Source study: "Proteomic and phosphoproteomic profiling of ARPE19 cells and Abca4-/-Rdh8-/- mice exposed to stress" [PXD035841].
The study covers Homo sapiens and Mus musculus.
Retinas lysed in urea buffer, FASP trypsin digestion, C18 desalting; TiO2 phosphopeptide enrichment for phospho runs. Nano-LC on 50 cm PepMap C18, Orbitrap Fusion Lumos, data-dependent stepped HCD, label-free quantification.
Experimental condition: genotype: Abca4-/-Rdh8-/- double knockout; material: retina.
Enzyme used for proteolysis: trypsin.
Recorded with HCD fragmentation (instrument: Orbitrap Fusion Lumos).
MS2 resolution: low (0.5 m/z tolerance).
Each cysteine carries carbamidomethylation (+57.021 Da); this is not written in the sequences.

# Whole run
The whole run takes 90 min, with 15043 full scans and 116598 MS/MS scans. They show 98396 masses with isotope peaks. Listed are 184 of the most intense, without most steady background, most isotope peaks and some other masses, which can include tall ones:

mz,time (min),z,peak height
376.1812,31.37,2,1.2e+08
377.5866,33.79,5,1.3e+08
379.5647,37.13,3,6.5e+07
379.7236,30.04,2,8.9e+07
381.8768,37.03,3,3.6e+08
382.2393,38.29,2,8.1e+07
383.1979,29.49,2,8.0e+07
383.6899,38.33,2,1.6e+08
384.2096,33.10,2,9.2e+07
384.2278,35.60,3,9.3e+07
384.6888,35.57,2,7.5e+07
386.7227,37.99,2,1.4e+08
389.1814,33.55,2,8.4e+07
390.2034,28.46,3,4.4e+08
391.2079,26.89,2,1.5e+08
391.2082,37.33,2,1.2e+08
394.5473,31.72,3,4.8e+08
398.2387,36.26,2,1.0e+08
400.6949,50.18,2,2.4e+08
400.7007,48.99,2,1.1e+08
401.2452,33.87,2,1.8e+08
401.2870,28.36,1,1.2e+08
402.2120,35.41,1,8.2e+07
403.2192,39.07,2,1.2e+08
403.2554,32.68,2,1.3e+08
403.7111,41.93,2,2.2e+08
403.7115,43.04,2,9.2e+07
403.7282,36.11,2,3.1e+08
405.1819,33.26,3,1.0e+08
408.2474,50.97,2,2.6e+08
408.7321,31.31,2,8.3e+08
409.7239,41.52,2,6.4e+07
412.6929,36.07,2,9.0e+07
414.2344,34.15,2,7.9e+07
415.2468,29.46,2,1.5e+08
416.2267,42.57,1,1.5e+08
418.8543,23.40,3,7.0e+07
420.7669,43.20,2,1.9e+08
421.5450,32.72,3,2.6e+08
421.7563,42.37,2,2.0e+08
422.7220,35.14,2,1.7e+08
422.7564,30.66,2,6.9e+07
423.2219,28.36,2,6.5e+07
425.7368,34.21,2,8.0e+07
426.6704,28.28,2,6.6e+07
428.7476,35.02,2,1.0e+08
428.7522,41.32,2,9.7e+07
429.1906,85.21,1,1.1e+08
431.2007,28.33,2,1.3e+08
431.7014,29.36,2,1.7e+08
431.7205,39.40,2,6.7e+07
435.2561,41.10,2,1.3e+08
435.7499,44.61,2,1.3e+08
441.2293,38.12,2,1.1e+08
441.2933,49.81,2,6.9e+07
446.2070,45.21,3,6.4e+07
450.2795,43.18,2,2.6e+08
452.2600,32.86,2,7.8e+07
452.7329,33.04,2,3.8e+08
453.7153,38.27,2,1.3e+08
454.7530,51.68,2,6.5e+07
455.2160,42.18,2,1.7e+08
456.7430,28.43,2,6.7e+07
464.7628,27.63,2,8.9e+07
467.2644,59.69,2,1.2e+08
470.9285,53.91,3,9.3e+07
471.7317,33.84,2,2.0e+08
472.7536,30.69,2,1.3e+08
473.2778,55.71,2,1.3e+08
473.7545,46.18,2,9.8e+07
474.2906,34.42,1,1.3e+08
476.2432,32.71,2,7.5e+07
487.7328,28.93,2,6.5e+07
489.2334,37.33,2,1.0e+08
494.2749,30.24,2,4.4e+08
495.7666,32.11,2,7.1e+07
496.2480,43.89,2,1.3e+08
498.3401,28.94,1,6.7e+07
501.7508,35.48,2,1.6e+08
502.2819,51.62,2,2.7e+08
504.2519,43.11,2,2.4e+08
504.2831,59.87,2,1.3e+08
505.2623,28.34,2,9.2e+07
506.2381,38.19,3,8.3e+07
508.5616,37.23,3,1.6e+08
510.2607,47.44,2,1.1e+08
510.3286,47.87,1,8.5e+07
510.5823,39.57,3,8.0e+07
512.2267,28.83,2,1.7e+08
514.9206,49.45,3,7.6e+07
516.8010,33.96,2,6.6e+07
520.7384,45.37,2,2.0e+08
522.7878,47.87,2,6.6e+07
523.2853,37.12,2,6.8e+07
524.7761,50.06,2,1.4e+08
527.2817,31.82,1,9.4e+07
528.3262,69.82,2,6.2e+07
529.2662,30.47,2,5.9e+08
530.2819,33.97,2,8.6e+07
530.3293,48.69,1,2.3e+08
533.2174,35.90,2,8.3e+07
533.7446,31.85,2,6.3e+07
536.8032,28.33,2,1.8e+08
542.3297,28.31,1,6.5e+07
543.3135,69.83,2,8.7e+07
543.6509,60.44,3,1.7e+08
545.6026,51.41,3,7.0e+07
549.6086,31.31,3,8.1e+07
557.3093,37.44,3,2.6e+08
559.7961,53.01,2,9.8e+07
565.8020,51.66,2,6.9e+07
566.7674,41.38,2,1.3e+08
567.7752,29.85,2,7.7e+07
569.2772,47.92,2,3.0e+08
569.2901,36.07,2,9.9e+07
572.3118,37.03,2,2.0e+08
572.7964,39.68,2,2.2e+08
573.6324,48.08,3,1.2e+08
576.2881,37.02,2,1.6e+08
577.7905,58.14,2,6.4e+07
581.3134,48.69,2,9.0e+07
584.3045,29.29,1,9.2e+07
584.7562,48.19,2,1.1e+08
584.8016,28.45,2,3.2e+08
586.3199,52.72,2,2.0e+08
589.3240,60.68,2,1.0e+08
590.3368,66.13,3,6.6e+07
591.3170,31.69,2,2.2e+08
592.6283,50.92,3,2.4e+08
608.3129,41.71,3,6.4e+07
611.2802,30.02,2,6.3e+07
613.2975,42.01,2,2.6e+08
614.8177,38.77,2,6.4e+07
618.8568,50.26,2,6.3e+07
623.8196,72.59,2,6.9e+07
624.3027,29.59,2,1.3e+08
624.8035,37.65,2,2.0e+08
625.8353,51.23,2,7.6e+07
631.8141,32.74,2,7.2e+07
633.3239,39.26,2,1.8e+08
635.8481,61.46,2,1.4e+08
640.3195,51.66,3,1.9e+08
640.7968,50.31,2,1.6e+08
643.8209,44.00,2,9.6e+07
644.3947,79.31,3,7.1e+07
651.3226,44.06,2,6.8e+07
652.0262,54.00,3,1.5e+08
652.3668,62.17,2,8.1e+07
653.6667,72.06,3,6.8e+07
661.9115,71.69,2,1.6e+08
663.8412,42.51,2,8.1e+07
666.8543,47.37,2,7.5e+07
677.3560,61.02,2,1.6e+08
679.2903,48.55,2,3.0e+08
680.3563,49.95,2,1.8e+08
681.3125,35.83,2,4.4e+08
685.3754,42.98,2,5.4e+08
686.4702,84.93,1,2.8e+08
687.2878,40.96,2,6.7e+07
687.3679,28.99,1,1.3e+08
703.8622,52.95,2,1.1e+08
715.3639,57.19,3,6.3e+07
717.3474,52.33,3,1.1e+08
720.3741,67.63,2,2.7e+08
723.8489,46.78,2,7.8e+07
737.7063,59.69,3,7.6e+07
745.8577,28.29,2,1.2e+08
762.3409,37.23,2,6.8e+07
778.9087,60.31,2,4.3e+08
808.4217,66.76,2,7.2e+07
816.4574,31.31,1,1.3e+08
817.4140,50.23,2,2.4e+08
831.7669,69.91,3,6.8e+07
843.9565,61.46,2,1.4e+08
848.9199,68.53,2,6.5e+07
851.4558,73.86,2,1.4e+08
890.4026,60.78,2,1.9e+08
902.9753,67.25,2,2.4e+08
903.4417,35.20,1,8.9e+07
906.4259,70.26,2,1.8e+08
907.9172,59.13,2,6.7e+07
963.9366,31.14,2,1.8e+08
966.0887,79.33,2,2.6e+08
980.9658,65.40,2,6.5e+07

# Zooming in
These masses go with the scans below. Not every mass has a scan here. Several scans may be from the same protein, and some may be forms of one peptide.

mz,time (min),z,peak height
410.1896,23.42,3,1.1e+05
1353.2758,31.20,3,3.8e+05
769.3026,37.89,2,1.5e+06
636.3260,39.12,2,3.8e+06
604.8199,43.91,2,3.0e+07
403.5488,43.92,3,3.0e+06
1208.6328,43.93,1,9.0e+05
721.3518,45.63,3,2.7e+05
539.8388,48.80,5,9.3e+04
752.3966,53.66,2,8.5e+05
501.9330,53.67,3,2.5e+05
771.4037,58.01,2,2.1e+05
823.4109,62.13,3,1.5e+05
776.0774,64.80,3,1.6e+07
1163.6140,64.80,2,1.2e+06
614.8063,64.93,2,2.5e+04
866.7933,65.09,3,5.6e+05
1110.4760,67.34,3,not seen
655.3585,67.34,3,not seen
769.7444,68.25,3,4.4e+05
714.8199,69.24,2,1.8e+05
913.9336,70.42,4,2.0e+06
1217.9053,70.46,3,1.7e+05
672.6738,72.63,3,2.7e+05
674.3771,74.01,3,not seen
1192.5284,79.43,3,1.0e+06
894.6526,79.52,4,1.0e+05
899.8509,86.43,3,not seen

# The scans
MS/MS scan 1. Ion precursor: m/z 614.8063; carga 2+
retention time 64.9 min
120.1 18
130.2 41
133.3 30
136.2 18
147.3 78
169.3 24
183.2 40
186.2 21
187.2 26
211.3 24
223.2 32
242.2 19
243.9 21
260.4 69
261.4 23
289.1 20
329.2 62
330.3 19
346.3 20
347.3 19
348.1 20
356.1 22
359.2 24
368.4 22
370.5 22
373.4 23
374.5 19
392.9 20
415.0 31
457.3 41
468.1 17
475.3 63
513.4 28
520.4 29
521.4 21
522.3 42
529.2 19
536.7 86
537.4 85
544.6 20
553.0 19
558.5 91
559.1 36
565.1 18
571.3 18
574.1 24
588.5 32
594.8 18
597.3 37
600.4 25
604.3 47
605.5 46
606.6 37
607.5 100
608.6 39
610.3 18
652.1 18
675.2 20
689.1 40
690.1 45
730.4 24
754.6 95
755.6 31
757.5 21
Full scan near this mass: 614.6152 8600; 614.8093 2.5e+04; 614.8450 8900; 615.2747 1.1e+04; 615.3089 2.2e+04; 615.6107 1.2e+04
Fragment assignments: y_1 at 147.3, y_2 at 260.4, y_3 at 373.4, y_4 at 520.4, y_5 at 607.5, y_6 at 754.6, b_2 at 187.2, b_4 at 475.3, b_2-H2O at 169.3, b_3-H2O at 329.2, b_4-H2O at 457.3, b_5-H2O at 604.3, imm. F at 120.1, y_5+i at 608.6, y_6+i at 755.6
Peptide matches:
1) EGCQFSFLLK (0.99)

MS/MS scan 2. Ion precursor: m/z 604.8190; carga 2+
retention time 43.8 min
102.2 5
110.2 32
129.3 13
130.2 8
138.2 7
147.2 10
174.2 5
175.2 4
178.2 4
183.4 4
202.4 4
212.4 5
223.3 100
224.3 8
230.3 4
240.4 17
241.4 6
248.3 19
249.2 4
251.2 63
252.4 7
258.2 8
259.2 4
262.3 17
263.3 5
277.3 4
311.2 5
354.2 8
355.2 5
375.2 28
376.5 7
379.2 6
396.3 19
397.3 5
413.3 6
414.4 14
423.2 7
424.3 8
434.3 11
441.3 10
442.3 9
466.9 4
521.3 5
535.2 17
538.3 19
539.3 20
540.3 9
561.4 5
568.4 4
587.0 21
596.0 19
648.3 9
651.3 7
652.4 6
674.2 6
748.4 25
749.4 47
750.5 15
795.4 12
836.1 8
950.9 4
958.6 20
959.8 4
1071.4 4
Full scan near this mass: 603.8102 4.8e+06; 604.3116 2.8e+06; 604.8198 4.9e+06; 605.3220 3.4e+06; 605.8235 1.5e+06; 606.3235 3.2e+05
Fragment assignments: y_1 at 147.2, y_2 at 248.3, y_4 at 434.3, y_5 at 535.2, y_6 at 648.3, y_7 at 795.4, y_8 at 958.6, b_2 at 251.2, b_3 at 414.4, b_4 at 561.4, b_5 at 674.2, y_1-H2O at 129.3, y_2-H2O at 230.3, b_3-H2O at 396.3, a_2 at 223.3, precursor-H2O²⁺ at 596.0, b_3-H2O+i at 397.3, y_8+i at 959.8
Peptide matches:
1) HIYFITGETK (0.99)

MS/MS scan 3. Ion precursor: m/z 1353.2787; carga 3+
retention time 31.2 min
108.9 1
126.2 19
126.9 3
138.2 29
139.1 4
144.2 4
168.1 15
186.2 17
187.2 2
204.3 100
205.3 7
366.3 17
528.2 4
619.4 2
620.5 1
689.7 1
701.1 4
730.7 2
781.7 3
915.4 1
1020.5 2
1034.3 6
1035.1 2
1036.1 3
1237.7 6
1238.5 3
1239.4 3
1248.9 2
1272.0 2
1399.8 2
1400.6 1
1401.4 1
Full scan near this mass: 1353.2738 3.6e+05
Fragment assignments: y_2 at 204.3, b_14 at 1399.8, y_2-H2O at 186.2, b_19-H2O²⁺ at 1036.1, b_14+i at 1400.6
Peptide matches:
1) VLDGPLTDSMEAVAFNKHYQINDIYSCSWGPDDDGK (0.25)
2) SEAACVAAGPGIRCLWDTQSSRCTSWELATEEQ(+0.98)AEK isolated at M+2 (0.10)
3) SEAACVAAGPGIRCLWDTQ(+0.98)SSRCTSWELATEEQAEK isolated at M+2 (0.10)
4) SEAACVAAGPGIRCLWDTQSSRCTSWELATEEQAEK isolated at M+3 (0.05)
5) something unlisted (0.50)

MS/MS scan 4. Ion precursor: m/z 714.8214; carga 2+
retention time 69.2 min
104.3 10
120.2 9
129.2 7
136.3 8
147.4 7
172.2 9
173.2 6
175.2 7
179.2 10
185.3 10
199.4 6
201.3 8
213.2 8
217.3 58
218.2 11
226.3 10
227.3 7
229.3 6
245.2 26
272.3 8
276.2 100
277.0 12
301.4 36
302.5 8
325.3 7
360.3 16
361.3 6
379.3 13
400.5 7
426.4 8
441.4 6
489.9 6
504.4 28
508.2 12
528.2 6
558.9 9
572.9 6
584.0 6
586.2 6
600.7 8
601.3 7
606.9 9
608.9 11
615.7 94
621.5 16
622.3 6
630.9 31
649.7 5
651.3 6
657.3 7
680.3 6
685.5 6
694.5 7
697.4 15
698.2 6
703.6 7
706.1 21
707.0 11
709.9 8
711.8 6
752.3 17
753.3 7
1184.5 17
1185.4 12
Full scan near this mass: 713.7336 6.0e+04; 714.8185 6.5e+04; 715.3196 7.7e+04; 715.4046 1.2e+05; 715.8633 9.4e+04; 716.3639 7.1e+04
Fragment assignments: y_1 at 175.2, y_3 at 379.3, y_4 at 508.2, y_5 at 621.5, y_6 at 752.3, y_10 at 1184.5, b_2 at 245.2, b_3 at 360.3, b_5-H2O at 528.2, a_2 at 217.3, precursor-H2O²⁺ at 706.1, imm. F at 120.2, y_5+i at 622.3, y_6+i at 753.3, y_10+i at 1185.4
Peptide matches:
1) MLDEGMMLEGFR (0.99)

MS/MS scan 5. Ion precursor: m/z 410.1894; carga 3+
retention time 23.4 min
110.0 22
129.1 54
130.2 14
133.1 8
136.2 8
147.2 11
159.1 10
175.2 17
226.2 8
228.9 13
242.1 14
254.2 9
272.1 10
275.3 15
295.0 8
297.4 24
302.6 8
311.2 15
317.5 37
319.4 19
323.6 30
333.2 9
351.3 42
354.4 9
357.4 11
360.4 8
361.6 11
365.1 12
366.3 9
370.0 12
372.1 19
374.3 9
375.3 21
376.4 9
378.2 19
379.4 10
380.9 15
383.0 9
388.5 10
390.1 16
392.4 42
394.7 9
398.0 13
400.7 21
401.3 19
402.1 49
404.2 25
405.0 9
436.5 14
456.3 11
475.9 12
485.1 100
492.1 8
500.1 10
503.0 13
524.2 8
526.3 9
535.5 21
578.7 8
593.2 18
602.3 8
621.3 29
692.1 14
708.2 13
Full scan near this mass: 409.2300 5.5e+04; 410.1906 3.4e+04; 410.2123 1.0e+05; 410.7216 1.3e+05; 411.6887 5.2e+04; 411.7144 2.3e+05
Fragment assignments: no ion series assigned
Peptide matches: unknown

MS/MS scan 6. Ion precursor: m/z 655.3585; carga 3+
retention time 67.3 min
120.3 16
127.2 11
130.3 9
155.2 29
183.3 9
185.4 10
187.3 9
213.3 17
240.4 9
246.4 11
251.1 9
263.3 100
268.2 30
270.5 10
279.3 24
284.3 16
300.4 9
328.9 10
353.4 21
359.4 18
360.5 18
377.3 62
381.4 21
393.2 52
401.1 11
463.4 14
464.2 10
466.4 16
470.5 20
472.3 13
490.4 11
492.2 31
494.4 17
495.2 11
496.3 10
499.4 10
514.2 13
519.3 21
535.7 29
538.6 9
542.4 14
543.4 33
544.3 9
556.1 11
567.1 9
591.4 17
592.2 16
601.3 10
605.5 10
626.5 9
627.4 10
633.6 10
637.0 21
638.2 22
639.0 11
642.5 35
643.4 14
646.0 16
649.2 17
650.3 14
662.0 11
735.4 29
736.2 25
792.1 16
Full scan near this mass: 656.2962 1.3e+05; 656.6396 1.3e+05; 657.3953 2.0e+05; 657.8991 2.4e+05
Fragment assignments: y_2 at 284.3, y_4 at 470.5, y_6 at 626.5, y_9²⁺ at 463.4, y_10²⁺ at 492.2, y_13²⁺ at 642.5, y_14²⁺ at 735.4, y_15²⁺ at 792.1, b_2 at 155.2, b_3 at 268.2, b_4 at 381.4, b_5 at 494.4, a_2 at 127.2
Peptide matches:
1) GPLLIWTISGPDSGVSVHK isolated at M+1 (0.99)

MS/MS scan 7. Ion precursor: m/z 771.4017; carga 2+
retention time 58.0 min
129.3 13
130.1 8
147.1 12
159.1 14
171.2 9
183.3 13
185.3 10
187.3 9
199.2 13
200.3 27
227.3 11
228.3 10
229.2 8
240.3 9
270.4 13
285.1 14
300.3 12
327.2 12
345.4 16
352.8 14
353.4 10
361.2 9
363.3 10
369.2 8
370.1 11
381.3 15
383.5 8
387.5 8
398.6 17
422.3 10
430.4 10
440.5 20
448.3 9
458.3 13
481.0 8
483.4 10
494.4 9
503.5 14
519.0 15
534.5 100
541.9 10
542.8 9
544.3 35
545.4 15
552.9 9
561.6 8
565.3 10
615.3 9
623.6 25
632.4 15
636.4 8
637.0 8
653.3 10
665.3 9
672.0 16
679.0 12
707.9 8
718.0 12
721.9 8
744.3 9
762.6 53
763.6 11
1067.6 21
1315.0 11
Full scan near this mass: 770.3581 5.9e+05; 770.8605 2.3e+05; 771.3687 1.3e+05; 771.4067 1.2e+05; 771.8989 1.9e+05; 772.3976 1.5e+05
Fragment assignments: y_1 at 147.1, y_4 at 544.3, y_8²⁺ at 481.0, b_3 at 285.1, b_7 at 653.3, b_4-NH3 at 381.3, b_5-NH3 at 494.4, b_6-NH3 at 565.3, b_7-NH3 at 636.4, a_2 at 200.3, a_4 at 370.1, a_5 at 483.4, precursor-H2O²⁺ at 762.6, imm. W at 159.1, y_4+i at 545.4
Peptide matches:
1) QVGLLAAGCQPWNK (0.85)
2) ANNTTYGLAAGLFTK (0.10)

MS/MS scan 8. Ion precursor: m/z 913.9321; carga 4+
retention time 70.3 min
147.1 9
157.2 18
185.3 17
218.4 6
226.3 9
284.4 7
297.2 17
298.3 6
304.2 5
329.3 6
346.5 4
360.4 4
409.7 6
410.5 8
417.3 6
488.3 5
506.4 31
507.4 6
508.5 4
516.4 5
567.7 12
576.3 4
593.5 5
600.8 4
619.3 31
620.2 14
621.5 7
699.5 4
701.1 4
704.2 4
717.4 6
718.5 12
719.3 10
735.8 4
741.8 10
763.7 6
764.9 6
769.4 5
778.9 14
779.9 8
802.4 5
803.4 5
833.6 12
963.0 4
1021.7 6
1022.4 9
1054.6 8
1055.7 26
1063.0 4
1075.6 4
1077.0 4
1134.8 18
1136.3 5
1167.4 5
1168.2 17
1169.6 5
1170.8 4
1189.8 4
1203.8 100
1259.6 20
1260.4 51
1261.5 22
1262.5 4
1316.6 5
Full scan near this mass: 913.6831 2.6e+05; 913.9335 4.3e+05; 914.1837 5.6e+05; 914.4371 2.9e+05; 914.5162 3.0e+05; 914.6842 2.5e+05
Fragment assignments: y_1 at 147.1, y_2 at 218.4, y_3 at 346.5, y_4 at 506.4, y_5 at 619.3, y_6 at 718.5, y_7 at 833.6, y_7²⁺ at 417.3, y_9 at 1021.7, y_10 at 1134.8, y_10²⁺ at 567.7, b_2 at 185.3, b_3 at 284.4, b_20³⁺ at 778.9, b_22²⁺ at 1259.6, y_3-NH3 at 329.3, y_4-H2O at 488.3, a_2 at 157.2, y_4+i at 507.4, y_5+i at 620.2
Peptide matches:
1) AIVDCGFEHPSEVQHECIPQAILGMDVLCQAK isolated at M+1 (0.70)
2) AIVDCGFEHPSEVQ(+0.98)HECIPQAILGMDVLCQAK (0.10)
3) AIVDCGFEHPSEVQHECIPQ(+0.98)AILGMDVLCQAK (0.05)
4) something unlisted (0.15)

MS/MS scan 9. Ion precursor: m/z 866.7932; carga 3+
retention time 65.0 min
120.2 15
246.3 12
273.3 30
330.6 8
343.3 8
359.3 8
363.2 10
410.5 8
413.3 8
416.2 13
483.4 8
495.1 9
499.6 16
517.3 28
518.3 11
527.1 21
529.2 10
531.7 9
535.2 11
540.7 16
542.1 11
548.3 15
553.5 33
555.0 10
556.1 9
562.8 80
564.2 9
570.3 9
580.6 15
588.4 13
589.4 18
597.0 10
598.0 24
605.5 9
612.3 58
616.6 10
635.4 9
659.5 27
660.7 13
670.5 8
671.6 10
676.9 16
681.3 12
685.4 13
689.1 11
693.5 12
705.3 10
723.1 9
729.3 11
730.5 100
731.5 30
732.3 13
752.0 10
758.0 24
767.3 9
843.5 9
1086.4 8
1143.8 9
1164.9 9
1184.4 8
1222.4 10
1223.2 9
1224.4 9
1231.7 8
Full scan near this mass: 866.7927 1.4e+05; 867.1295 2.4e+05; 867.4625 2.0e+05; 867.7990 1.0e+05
Fragment assignments: y_2 at 246.3, y_3 at 359.3, y_4 at 416.2, y_5 at 517.3, y_6 at 588.4, y_7 at 659.5, y_8 at 730.5, y_9 at 843.5, y_15²⁺ at 689.1, b_2 at 273.3, b_7²⁺ at 413.3, b_10²⁺ at 527.1, b_12²⁺ at 612.3, b_13²⁺ at 685.4, b_16³⁺ at 529.2, b_17³⁺ at 548.3, b_11-H2O²⁺ at 553.5, b_11²⁺ or y_13-H2O²⁺ at 562.8, b_14²⁺ or y_16-H2O²⁺ at 729.3, imm. F at 120.2, y_5+i at 518.3, y_8+i at 731.5
Peptide matches:
1) (+43.01)-TKEQASHLGGAVFSGAGNIAAATGLVK (0.45)
2) TK(+43.01)EQASHLGGAVFSGAGNIAAATGLVK (0.35)
3) something unlisted (0.20)

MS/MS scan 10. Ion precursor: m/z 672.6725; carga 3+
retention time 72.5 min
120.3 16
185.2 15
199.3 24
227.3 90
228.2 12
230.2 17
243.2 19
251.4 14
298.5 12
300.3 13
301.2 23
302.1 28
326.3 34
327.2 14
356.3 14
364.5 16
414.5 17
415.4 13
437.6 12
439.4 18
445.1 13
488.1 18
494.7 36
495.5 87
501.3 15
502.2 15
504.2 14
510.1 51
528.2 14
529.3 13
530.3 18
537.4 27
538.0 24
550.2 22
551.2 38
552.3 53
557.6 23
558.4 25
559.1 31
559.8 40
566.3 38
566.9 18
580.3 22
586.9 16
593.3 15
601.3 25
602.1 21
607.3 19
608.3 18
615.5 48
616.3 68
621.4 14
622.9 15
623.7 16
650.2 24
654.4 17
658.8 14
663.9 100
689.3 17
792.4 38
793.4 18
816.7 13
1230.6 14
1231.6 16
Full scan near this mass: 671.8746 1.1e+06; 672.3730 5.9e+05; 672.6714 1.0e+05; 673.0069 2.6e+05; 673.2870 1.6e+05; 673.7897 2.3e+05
Fragment assignments: no ion series assigned
Peptide matches: no reliable match

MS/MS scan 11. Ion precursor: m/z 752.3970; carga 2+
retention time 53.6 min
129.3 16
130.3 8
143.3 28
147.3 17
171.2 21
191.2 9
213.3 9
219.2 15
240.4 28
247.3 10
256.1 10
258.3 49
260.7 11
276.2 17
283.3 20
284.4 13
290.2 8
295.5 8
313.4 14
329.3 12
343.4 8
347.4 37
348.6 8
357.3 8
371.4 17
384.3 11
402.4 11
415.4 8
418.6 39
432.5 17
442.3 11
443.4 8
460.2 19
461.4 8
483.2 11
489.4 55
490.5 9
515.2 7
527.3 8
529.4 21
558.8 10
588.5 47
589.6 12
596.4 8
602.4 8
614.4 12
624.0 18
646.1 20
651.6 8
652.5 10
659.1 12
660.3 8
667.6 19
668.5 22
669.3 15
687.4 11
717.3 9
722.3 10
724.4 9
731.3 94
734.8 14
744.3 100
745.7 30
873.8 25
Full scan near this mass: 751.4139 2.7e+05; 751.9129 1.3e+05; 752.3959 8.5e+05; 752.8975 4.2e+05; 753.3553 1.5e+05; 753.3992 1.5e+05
Fragment assignments: y_1 at 147.3, y_2 at 276.2, y_3 at 347.4, y_4 at 418.6, y_5 at 489.4, y_6 at 588.5, y_7 at 687.4, y_12²⁺ at 624.0, y_13²⁺ at 667.6, b_2 at 171.2, b_3 at 258.3, b_5 at 460.2, y_1-H2O at 129.3, y_3-H2O at 329.3, b_3-H2O at 240.4, b_4-H2O at 371.4, b_5-H2O at 442.3, b_6-NH3 at 614.4, a_2 at 143.3, y_5+i at 490.5, y_6+i at 589.6
Peptide matches:
1) GLSMAK(+43.01)EGVVAAAEK (0.90)

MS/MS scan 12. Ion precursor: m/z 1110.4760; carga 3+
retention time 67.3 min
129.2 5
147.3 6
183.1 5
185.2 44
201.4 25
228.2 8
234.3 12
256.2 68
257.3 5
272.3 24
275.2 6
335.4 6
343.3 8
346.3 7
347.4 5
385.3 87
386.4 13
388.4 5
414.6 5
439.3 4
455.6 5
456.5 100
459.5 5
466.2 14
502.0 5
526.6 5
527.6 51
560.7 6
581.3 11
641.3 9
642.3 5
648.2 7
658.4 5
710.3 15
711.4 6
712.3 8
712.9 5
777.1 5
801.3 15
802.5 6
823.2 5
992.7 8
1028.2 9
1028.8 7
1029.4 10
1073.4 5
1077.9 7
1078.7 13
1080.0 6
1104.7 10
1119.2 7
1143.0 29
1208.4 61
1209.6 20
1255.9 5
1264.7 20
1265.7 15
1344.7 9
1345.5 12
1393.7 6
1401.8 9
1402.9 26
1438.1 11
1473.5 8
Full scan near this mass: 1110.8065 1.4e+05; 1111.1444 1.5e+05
Fragment assignments: y_1 at 147.3, y_2 at 234.3, y_3 at 335.4, y_4 at 466.2, y_5 at 581.3, y_6 at 710.3, y_10²⁺ at 560.7, y_13²⁺ at 712.3, y_14²⁺ at 777.1, y_19²⁺ at 1028.8, y_22²⁺ at 1208.4, y_23²⁺ at 1264.7, y_25²⁺ at 1401.8, b_10-NH3 at 1029.4, y_24²⁺ or b_13-NH3 at 1344.7, precursor-H2O³⁺ at 1104.7, y_6+i at 711.4
Peptide matches:
1) (+43.01)-AAAEAANCIMEVSCGQAESSEKPNAEDMTSK (0.35)
2) something unlisted (0.65)

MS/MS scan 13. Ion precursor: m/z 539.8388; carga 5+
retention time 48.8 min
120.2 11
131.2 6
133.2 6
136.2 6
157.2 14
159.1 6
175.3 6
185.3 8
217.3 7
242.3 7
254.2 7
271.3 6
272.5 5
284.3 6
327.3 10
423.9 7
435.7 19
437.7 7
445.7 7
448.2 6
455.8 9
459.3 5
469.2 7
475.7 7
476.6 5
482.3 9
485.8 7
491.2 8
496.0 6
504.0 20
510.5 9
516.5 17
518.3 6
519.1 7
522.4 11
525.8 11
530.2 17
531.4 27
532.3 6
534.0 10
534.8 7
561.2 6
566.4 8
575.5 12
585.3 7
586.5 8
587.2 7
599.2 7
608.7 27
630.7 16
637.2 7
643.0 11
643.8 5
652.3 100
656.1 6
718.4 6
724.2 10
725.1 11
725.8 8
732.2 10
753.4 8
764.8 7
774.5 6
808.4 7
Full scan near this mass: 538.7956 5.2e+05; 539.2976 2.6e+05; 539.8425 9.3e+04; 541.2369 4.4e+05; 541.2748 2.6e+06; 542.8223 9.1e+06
Fragment assignments: y_1 at 175.3, y_3 at 448.2, y_4 at 585.3, y_5 at 732.2, y_11²⁺ at 652.3, y_13³⁺ at 516.5, b_2 at 159.1, b_5 at 519.1, b_10²⁺ at 575.5, y_11-H2O²⁺ at 643.0, b_3-H2O at 254.2, a_5 at 491.2, imm. F at 120.2
Peptide matches:
1) ASLSCHFADCPFSGTSTHFHCLR (0.99)

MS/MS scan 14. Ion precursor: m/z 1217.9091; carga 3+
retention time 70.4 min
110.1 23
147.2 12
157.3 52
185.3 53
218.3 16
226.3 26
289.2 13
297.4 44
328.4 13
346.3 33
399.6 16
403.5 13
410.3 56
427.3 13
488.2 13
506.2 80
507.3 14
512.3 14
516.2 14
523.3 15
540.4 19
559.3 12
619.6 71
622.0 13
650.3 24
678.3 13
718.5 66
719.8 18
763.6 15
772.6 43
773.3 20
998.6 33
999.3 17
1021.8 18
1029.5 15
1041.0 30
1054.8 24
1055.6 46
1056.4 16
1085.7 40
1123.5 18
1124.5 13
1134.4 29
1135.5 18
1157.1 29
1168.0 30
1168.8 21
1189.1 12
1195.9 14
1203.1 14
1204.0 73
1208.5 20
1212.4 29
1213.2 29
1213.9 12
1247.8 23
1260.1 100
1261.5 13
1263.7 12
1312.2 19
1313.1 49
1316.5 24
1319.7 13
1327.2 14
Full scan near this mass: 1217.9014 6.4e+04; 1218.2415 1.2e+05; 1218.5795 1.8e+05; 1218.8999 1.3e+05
Fragment assignments: y_1 at 147.2, y_2 at 218.3, y_3 at 346.3, y_4 at 506.2, y_5 at 619.6, y_6 at 718.5, y_9 at 1021.8, y_10 at 1134.4, y_11 at 1247.8, y_14²⁺ at 772.6, y_22²⁺ at 1263.7, y_23²⁺ at 1312.2, b_2 at 185.3, b_5 at 559.3, b_7 at 763.6, b_9 at 1029.5, b_17²⁺ at 998.6, b_20²⁺ at 1168.0, b_21²⁺ at 1203.1, b_23²⁺ at 1316.5, y_4-H2O at 488.2, a_2 at 157.3, imm. H at 110.1, y_4+i at 507.3, y_10+i at 1135.5
Peptide matches:
1) AIVDCGFEHPSEVQHECIPQAILGMDVLCQAK (0.99)

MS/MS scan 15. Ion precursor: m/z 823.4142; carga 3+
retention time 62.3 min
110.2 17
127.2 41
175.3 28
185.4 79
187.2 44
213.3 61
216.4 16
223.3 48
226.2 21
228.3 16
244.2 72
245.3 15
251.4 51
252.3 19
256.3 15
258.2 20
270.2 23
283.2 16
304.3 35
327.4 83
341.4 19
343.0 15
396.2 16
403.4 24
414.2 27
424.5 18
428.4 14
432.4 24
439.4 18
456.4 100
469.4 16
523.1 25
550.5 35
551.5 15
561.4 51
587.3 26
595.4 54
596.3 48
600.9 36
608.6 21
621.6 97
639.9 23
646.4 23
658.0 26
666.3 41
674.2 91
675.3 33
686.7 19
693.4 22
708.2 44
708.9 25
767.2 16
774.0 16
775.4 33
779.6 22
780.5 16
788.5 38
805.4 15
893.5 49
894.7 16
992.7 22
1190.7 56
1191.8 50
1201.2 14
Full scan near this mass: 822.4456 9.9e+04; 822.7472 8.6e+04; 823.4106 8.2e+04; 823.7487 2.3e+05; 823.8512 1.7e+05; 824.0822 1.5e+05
Fragment assignments: no ion series assigned
Peptide matches: no peptide assigned

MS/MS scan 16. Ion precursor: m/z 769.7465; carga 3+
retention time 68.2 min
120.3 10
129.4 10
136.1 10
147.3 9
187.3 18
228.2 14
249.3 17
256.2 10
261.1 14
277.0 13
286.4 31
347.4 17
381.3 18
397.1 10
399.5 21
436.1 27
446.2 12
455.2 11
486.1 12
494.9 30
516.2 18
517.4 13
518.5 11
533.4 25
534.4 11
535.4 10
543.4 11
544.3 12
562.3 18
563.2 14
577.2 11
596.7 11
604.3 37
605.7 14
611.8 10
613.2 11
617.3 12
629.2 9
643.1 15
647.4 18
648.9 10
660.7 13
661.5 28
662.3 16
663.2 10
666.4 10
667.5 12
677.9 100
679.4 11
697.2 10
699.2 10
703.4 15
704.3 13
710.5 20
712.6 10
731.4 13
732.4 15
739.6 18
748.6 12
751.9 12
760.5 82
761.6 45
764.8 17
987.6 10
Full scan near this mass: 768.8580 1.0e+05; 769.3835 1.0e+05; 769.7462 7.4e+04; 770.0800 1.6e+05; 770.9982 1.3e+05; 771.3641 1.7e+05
Fragment assignments: y_1 at 147.3, y_3 at 347.4, y_4 at 446.2, y_5 at 533.4, y_6 at 604.3, y_7 at 703.4, y_8 at 760.5, y_10 at 987.6, y_14²⁺ at 666.4, b_2 at 187.3, b_3 at 286.4, b_4 at 399.5, b_5 at 562.3, b_6 at 661.5, b_14²⁺ at 710.5, imm. Y at 136.1, y_5+i at 534.4, y_8+i at 761.6
Peptide matches:
1) EGVLYVGSK(+43.01)TSGVVQGVASVAEK (0.90)

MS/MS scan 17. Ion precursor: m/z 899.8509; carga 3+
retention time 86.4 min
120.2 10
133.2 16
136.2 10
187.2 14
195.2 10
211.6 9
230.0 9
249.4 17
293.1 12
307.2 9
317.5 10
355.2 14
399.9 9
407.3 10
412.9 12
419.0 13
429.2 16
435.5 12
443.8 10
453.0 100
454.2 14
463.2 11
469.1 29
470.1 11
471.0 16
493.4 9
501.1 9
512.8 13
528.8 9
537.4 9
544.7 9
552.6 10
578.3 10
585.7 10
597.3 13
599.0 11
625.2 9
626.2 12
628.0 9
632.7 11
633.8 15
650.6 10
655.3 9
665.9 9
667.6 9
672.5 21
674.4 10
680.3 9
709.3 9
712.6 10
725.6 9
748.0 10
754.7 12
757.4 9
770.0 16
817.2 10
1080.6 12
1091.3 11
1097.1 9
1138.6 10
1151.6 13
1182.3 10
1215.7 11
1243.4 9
Fragment assignments: y_24²⁺ at 1243.4, b_2-H2O at 195.2, b_11-NH3 at 1151.6
Peptide matches:
1) VLTVTAVQENLMSALAEARKGLAALK (0.60)
2) something unlisted (0.40)

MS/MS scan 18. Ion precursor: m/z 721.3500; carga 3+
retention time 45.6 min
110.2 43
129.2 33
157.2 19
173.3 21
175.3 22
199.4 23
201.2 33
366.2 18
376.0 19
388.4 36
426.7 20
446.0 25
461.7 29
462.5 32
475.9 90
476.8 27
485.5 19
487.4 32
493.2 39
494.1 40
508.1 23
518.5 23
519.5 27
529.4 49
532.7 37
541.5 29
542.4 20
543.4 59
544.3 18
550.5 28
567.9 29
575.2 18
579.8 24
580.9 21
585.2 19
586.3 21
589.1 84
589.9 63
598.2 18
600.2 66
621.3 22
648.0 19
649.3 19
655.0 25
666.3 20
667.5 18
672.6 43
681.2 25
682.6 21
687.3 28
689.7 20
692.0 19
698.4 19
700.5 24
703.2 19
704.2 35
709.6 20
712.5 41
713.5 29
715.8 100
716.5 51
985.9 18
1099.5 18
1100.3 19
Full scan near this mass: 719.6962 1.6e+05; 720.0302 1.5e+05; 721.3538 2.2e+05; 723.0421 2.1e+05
Fragment assignments: y_1 at 175.3, y_3 at 388.4, y_4 at 487.4, y_5 at 600.2, y_6 at 687.3, y_9²⁺ at 493.2, y_10 at 1099.5, y_10²⁺ at 550.5, y_17³⁺ at 655.0, b_2 at 201.2, b_5 at 585.2, b_6 at 698.4, b_8²⁺ at 475.9, b_9²⁺ at 532.7, b_10²⁺ at 589.1, y_1-H2O at 157.2, b_12-H2O²⁺ at 672.6, a_2 at 173.3, precursor-H2O³⁺ at 715.8, imm. H at 110.2
Peptide matches:
1) AESHCLDHINPSNSLVNVR (0.99)

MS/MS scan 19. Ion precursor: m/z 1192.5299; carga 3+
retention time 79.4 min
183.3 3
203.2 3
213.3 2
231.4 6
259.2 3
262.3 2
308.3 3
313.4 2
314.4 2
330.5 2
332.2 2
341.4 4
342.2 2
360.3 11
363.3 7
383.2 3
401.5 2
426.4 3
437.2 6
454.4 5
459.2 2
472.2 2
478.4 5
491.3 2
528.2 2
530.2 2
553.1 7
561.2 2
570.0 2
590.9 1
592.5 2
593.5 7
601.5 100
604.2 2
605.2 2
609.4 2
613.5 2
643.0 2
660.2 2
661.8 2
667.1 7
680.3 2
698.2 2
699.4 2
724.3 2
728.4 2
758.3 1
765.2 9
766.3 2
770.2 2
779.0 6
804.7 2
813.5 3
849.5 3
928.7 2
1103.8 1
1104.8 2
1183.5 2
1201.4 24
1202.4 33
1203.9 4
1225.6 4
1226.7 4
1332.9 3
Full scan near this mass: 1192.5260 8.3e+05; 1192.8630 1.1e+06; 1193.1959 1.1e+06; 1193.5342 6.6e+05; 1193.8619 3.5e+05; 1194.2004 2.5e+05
Fragment assignments: y_3 at 363.3, y_4 at 478.4, y_5 at 593.5, y_7 at 765.2, y_7²⁺ at 383.2, y_10²⁺ at 553.1, y_11 at 1201.4, y_11²⁺ at 601.5, y_12²⁺ at 667.1, b_4 at 341.4, b_5 at 454.4, b_8 at 813.5, a_5 at 426.4, y_7+i at 766.3
Peptide matches:
1) LGLGIDEDDPTVDDTSAAVTEEMPPLEGDDDTSR (0.90)

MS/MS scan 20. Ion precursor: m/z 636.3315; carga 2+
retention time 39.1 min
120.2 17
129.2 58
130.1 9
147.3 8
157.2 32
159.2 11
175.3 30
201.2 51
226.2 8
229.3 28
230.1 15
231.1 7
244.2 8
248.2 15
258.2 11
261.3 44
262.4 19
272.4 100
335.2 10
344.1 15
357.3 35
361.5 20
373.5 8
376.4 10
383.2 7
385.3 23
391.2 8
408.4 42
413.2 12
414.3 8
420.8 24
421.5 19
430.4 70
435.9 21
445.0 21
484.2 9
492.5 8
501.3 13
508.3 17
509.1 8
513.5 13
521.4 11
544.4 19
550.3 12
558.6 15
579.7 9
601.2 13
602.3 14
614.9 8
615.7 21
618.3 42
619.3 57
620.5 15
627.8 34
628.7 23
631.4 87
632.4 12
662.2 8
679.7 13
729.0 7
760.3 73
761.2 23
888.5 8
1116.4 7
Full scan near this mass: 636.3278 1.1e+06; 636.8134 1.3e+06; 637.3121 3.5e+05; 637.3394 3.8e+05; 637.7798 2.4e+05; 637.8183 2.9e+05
Fragment assignments: no ion series assigned
Peptide matches: not identified

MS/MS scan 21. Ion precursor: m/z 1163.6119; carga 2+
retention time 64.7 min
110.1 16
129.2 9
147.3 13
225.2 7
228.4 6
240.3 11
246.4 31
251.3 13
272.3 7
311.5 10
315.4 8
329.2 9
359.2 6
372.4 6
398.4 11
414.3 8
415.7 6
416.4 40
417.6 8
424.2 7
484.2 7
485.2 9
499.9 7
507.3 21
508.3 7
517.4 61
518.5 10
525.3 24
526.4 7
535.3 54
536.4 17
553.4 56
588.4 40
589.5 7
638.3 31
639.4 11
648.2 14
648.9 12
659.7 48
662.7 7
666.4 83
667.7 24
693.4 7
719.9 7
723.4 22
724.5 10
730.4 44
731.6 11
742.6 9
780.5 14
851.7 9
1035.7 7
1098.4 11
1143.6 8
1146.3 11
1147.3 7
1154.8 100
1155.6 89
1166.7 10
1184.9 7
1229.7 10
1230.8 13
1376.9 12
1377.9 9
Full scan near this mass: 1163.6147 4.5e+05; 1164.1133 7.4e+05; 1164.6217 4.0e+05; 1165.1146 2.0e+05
Fragment assignments: y_1 at 147.3, y_2 at 246.4, y_3 at 359.2, y_4 at 416.4, y_5 at 517.4, y_6 at 588.4, y_7 at 659.7, y_8 at 730.4, y_14 at 1229.7, y_15 at 1376.9, b_3 at 329.2, b_5 at 553.4, b_6 at 666.4, b_7 at 723.4, b_8 at 780.5, b_9 at 851.7, b_12 at 1184.9, b_16²⁺ at 742.6, y_1-H2O at 129.2, y_2-H2O at 228.4, b_2-H2O at 240.3, b_5-H2O at 535.3, b_12-H2O at 1166.7, a_5 at 525.3, y_4-H2O or b_4-H2O at 398.4, b_6-H2O or b_14-H2O²⁺ at 648.2, precursor-H2O²⁺ at 1154.8, imm. H at 110.1, y_4+i at 417.6, y_5+i at 518.5, y_6+i at 589.5, b_7+i at 724.5, y_8+i at 731.6, y_15+i at 1377.9
Peptide matches:
1) EQASHLGGAVFSGAGNIAAATGLVK (0.99)

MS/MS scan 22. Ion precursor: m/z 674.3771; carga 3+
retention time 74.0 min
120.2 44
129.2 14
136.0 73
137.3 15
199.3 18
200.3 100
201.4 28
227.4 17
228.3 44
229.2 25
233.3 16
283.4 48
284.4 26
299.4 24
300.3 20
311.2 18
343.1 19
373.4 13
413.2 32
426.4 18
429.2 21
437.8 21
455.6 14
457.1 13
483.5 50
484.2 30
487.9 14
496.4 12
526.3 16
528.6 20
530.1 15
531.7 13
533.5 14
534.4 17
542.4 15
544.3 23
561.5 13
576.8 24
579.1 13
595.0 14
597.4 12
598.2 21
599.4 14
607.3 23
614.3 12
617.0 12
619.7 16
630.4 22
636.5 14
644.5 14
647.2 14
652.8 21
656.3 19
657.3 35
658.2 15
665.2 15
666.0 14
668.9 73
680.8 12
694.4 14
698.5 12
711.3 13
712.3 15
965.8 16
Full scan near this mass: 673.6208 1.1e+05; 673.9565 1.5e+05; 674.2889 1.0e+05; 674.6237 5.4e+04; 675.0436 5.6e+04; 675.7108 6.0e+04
Fragment assignments: y_4 at 496.4, y_9 at 965.8, y_9²⁺ at 483.5, y_12²⁺ at 656.3, b_2 at 228.3, b_3 at 299.4, b_8²⁺ at 413.2, y_1-H2O at 129.2, a_2 at 200.3
Peptide matches:
1) NLAADLLLMTPGSEVHLVK (0.99)

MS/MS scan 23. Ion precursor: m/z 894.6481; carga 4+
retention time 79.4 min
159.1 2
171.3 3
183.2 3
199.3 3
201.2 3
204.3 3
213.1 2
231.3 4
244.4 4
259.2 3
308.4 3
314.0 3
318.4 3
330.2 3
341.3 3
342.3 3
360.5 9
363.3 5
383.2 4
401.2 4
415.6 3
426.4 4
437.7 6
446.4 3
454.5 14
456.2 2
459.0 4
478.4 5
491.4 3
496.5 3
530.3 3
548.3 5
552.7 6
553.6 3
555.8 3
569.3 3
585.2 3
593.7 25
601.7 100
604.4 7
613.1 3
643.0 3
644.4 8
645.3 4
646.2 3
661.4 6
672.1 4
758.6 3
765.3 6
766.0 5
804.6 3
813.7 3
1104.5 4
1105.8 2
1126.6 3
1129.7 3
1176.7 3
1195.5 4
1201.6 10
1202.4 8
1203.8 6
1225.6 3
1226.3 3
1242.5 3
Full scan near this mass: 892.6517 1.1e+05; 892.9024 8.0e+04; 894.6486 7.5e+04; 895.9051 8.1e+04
The same neutral mass as scan 19, at another charge and at about the same time. Shared peaks include scan 19's b_4, b_5, y_3, y_4, y_5, y_7, y_11 and y_11²⁺.
Fragment assignments: y_3 at 363.3, y_4 at 478.4, y_5 at 593.7, y_7 at 765.3, y_10 at 1104.5, y_11 at 1201.6, y_11²⁺ at 601.7, b_4 at 341.3, b_5 at 454.5, b_6 at 569.3, b_11 at 1126.6, y_11+i at 1202.4
Peptide matches:
1) LGLGIDEDDPTVDDTSAAVTEEMPPLEGDDDTSR (0.90)

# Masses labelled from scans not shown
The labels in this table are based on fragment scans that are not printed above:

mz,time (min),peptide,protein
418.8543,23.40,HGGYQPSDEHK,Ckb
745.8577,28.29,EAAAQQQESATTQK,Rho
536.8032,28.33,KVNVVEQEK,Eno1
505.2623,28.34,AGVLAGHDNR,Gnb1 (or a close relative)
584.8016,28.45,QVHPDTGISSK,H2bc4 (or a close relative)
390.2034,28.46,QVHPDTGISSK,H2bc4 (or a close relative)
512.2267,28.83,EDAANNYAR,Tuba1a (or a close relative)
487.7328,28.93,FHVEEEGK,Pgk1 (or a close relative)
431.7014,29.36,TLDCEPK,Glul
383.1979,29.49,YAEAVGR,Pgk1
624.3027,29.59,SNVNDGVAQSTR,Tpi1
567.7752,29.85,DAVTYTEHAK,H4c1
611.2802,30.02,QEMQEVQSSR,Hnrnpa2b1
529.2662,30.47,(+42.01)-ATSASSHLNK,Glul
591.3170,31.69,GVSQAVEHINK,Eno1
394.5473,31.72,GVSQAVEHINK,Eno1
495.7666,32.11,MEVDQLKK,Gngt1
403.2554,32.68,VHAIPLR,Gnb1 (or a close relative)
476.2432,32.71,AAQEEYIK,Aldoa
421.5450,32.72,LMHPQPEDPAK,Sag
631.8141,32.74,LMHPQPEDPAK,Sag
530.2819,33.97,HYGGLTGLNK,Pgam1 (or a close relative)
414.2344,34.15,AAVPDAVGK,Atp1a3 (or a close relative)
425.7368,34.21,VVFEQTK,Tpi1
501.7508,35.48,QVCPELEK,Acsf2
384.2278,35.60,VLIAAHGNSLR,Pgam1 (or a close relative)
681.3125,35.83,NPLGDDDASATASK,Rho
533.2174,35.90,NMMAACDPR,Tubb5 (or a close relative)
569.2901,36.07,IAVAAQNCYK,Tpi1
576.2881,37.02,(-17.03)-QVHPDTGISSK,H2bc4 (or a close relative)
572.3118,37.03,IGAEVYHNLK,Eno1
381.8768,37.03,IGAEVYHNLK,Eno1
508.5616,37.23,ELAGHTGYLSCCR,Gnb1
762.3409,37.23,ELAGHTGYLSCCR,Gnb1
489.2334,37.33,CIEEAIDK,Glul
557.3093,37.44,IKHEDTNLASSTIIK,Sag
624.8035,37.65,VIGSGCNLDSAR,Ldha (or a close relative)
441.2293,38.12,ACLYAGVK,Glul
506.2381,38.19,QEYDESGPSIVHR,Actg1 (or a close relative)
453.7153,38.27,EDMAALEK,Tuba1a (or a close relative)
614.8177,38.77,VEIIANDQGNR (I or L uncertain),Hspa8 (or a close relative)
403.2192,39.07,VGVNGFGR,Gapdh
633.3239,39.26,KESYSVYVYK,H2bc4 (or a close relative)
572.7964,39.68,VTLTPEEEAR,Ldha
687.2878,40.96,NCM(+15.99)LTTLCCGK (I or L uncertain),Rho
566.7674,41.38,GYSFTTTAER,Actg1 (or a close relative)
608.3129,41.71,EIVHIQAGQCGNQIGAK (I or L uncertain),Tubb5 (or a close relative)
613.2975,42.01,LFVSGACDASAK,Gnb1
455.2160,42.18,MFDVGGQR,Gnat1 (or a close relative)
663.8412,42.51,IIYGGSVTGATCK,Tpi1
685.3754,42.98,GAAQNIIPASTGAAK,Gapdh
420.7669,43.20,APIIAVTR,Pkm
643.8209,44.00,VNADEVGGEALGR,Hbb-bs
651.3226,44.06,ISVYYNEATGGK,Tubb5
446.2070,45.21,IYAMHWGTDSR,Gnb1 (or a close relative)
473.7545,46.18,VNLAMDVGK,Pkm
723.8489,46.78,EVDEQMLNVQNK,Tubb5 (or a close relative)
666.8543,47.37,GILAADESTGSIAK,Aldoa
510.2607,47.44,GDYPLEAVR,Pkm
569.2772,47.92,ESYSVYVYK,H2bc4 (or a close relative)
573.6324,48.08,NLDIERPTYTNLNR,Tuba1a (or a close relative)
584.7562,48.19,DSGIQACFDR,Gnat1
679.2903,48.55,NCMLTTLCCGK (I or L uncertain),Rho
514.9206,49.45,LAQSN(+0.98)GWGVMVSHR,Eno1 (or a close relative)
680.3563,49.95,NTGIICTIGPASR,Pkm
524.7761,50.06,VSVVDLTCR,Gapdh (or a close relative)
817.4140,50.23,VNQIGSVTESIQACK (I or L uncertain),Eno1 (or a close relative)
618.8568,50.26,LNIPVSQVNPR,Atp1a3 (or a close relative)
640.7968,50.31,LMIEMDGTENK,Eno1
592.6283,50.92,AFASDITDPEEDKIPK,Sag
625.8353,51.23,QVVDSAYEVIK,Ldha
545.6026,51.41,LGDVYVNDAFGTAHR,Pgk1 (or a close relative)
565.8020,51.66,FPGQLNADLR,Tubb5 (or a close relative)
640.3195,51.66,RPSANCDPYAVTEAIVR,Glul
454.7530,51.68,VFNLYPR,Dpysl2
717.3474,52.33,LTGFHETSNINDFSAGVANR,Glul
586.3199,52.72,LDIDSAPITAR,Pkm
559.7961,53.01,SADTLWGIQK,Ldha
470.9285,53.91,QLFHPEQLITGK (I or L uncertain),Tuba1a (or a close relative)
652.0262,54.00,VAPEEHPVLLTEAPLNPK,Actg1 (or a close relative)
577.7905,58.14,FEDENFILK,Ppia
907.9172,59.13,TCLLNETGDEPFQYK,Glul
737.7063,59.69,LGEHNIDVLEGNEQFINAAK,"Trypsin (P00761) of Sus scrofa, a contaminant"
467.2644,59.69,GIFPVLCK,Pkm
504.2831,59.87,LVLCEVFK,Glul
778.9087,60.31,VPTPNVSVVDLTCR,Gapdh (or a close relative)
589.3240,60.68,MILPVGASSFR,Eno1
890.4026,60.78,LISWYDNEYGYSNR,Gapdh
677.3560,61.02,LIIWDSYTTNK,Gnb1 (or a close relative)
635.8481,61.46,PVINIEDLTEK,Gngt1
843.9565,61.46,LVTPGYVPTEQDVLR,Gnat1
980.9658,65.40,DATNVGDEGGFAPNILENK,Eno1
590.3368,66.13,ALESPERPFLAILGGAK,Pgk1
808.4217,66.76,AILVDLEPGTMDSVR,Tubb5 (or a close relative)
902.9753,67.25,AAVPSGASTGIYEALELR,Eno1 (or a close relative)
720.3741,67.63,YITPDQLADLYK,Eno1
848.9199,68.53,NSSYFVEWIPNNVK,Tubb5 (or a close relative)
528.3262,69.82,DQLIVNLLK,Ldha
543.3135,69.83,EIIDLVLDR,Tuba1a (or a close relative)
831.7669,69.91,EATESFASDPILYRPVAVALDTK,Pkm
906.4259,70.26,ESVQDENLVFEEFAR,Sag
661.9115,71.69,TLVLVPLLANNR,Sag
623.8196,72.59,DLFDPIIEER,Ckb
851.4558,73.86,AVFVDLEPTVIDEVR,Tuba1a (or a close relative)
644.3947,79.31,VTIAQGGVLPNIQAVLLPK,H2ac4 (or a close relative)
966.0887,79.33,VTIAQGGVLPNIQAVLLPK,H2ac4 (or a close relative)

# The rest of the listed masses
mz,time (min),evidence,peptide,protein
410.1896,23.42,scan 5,unknown,-
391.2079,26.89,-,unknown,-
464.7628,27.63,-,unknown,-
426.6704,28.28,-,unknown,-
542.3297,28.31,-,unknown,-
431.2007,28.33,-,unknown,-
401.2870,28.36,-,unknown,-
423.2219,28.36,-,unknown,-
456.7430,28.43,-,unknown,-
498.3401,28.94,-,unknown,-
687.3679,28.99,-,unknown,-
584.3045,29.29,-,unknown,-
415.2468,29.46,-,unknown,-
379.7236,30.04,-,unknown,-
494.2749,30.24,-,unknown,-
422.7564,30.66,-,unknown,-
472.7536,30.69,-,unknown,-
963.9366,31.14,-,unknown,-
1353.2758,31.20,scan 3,VLDGPLTDSMEAVAFNKHYQINDIYSCSWGPDDDGK (only a guess),-
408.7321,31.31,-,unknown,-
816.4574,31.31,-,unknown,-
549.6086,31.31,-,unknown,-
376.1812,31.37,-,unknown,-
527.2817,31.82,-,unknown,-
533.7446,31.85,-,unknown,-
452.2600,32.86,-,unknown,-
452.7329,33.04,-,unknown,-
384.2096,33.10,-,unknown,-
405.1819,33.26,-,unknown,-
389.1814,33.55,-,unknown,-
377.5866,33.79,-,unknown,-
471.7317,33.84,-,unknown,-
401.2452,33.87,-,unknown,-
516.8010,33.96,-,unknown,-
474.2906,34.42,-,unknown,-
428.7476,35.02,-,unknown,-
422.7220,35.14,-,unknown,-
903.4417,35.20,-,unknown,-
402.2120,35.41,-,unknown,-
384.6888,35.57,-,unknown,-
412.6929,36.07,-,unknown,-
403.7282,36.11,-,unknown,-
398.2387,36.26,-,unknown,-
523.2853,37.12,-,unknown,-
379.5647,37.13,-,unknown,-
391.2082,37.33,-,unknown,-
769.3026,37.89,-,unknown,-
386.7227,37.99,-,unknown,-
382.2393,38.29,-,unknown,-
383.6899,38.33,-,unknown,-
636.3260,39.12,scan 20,unknown,-
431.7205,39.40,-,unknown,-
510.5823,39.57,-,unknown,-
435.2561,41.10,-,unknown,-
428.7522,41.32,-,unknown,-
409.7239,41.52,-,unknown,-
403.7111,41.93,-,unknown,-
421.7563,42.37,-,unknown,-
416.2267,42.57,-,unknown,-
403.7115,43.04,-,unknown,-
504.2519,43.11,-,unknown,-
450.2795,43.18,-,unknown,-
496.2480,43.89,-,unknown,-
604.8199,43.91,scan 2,HIYFITGETK,Hsp90aa1
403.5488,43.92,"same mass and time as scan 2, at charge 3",HIYFITGETK,Hsp90aa1
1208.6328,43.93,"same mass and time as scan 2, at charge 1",HIYFITGETK,Hsp90aa1
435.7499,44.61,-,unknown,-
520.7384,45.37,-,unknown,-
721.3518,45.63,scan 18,AESHCLDHINPSNSLVNVR,Casz1
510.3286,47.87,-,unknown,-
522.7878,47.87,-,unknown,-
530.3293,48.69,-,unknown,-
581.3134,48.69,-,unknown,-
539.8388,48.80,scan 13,ASLSCHFADCPFSGTSTHFHCLR,Casz1
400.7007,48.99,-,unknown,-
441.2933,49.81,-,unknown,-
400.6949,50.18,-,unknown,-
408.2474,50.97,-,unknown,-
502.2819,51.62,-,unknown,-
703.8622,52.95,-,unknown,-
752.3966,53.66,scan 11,GLSMAK(+43.01)EGVVAAAEK,Sncb
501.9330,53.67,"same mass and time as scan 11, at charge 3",GLSMAK(+43.01)EGVVAAAEK,Sncb
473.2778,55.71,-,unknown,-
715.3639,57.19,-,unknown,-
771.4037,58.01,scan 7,QVGLLAAGCQPWNK,Wdr17
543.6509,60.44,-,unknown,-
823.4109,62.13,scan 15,unknown,-
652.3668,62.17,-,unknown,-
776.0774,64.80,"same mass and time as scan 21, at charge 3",EQASHLGGAVFSGAGNIAAATGLVK,Sncb
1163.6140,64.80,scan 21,EQASHLGGAVFSGAGNIAAATGLVK,Sncb
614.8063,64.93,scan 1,EGCQFSFLLK,Casz1
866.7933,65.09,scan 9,(+43.01)-TKEQASHLGGAVFSGAGNIAAATGLVK (only a guess),"Sncb, if the peptide is right"
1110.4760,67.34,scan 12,(+43.01)-AAAEAANCIMEVSCGQAESSEKPNAEDMTSK (only a guess),"a variant or close relative of Prmt1, if the peptide is right"
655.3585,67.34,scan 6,GPLLIWTISGPDSGVSVHK isolated at M+1,Wdr17
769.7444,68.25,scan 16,EGVLYVGSK(+43.01)TSGVVQGVASVAEK,Sncb
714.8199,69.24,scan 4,MLDEGMMLEGFR,Casz1
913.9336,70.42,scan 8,AIVDCGFEHPSEVQHECIPQAILGMDVLCQAK isolated at M+1 (modification uncertain),Ddx39b (or a close relative)
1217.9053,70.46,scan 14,AIVDCGFEHPSEVQHECIPQAILGMDVLCQAK,Ddx39b (or a close relative)
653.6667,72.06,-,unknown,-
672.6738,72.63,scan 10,unknown,-
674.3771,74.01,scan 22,NLAADLLLMTPGSEVHLVK,Wdr17
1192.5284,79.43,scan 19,LGLGIDEDDPTVDDTSAAVTEEMPPLEGDDDTSR,Hsp90aa1
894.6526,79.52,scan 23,LGLGIDEDDPTVDDTSAAVTEEMPPLEGDDDTSR,Hsp90aa1
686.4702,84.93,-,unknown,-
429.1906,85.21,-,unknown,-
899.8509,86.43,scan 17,VLTVTAVQENLMSALAEARKGLAALK (uncertain),"Gart, if the peptide is right"

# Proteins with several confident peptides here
- Scans 1, 4, 13 and 18: 4 peptides of Zinc finger protein castor homolog 1 (Casz1, Q9CWL2). These scans cover residues 1199-1217, 1305-1314, 1424-1435 and 1497-1519 of its 1761 residues.
- Scans 2, 19 and 23: 2 peptides of Heat shock protein HSP 90-alpha (Hsp90aa1, P07901). These scans cover residues 491-500 and 695-728 of its 733 residues.
- Scans 6, 7 and 22: 3 peptides of WD repeat domain 17 (Wdr17, E9Q271). These scans cover residues 30-43, 149-167 and 1037-1055 of its 1322 residues.
- Scans 11, 16 and 21: 3 peptides of Beta-synuclein (Sncb, Q91ZZ3). These scans cover residues 7-21, 35-57 and 60-84 of its 133 residues. Scan 9 may belong here too.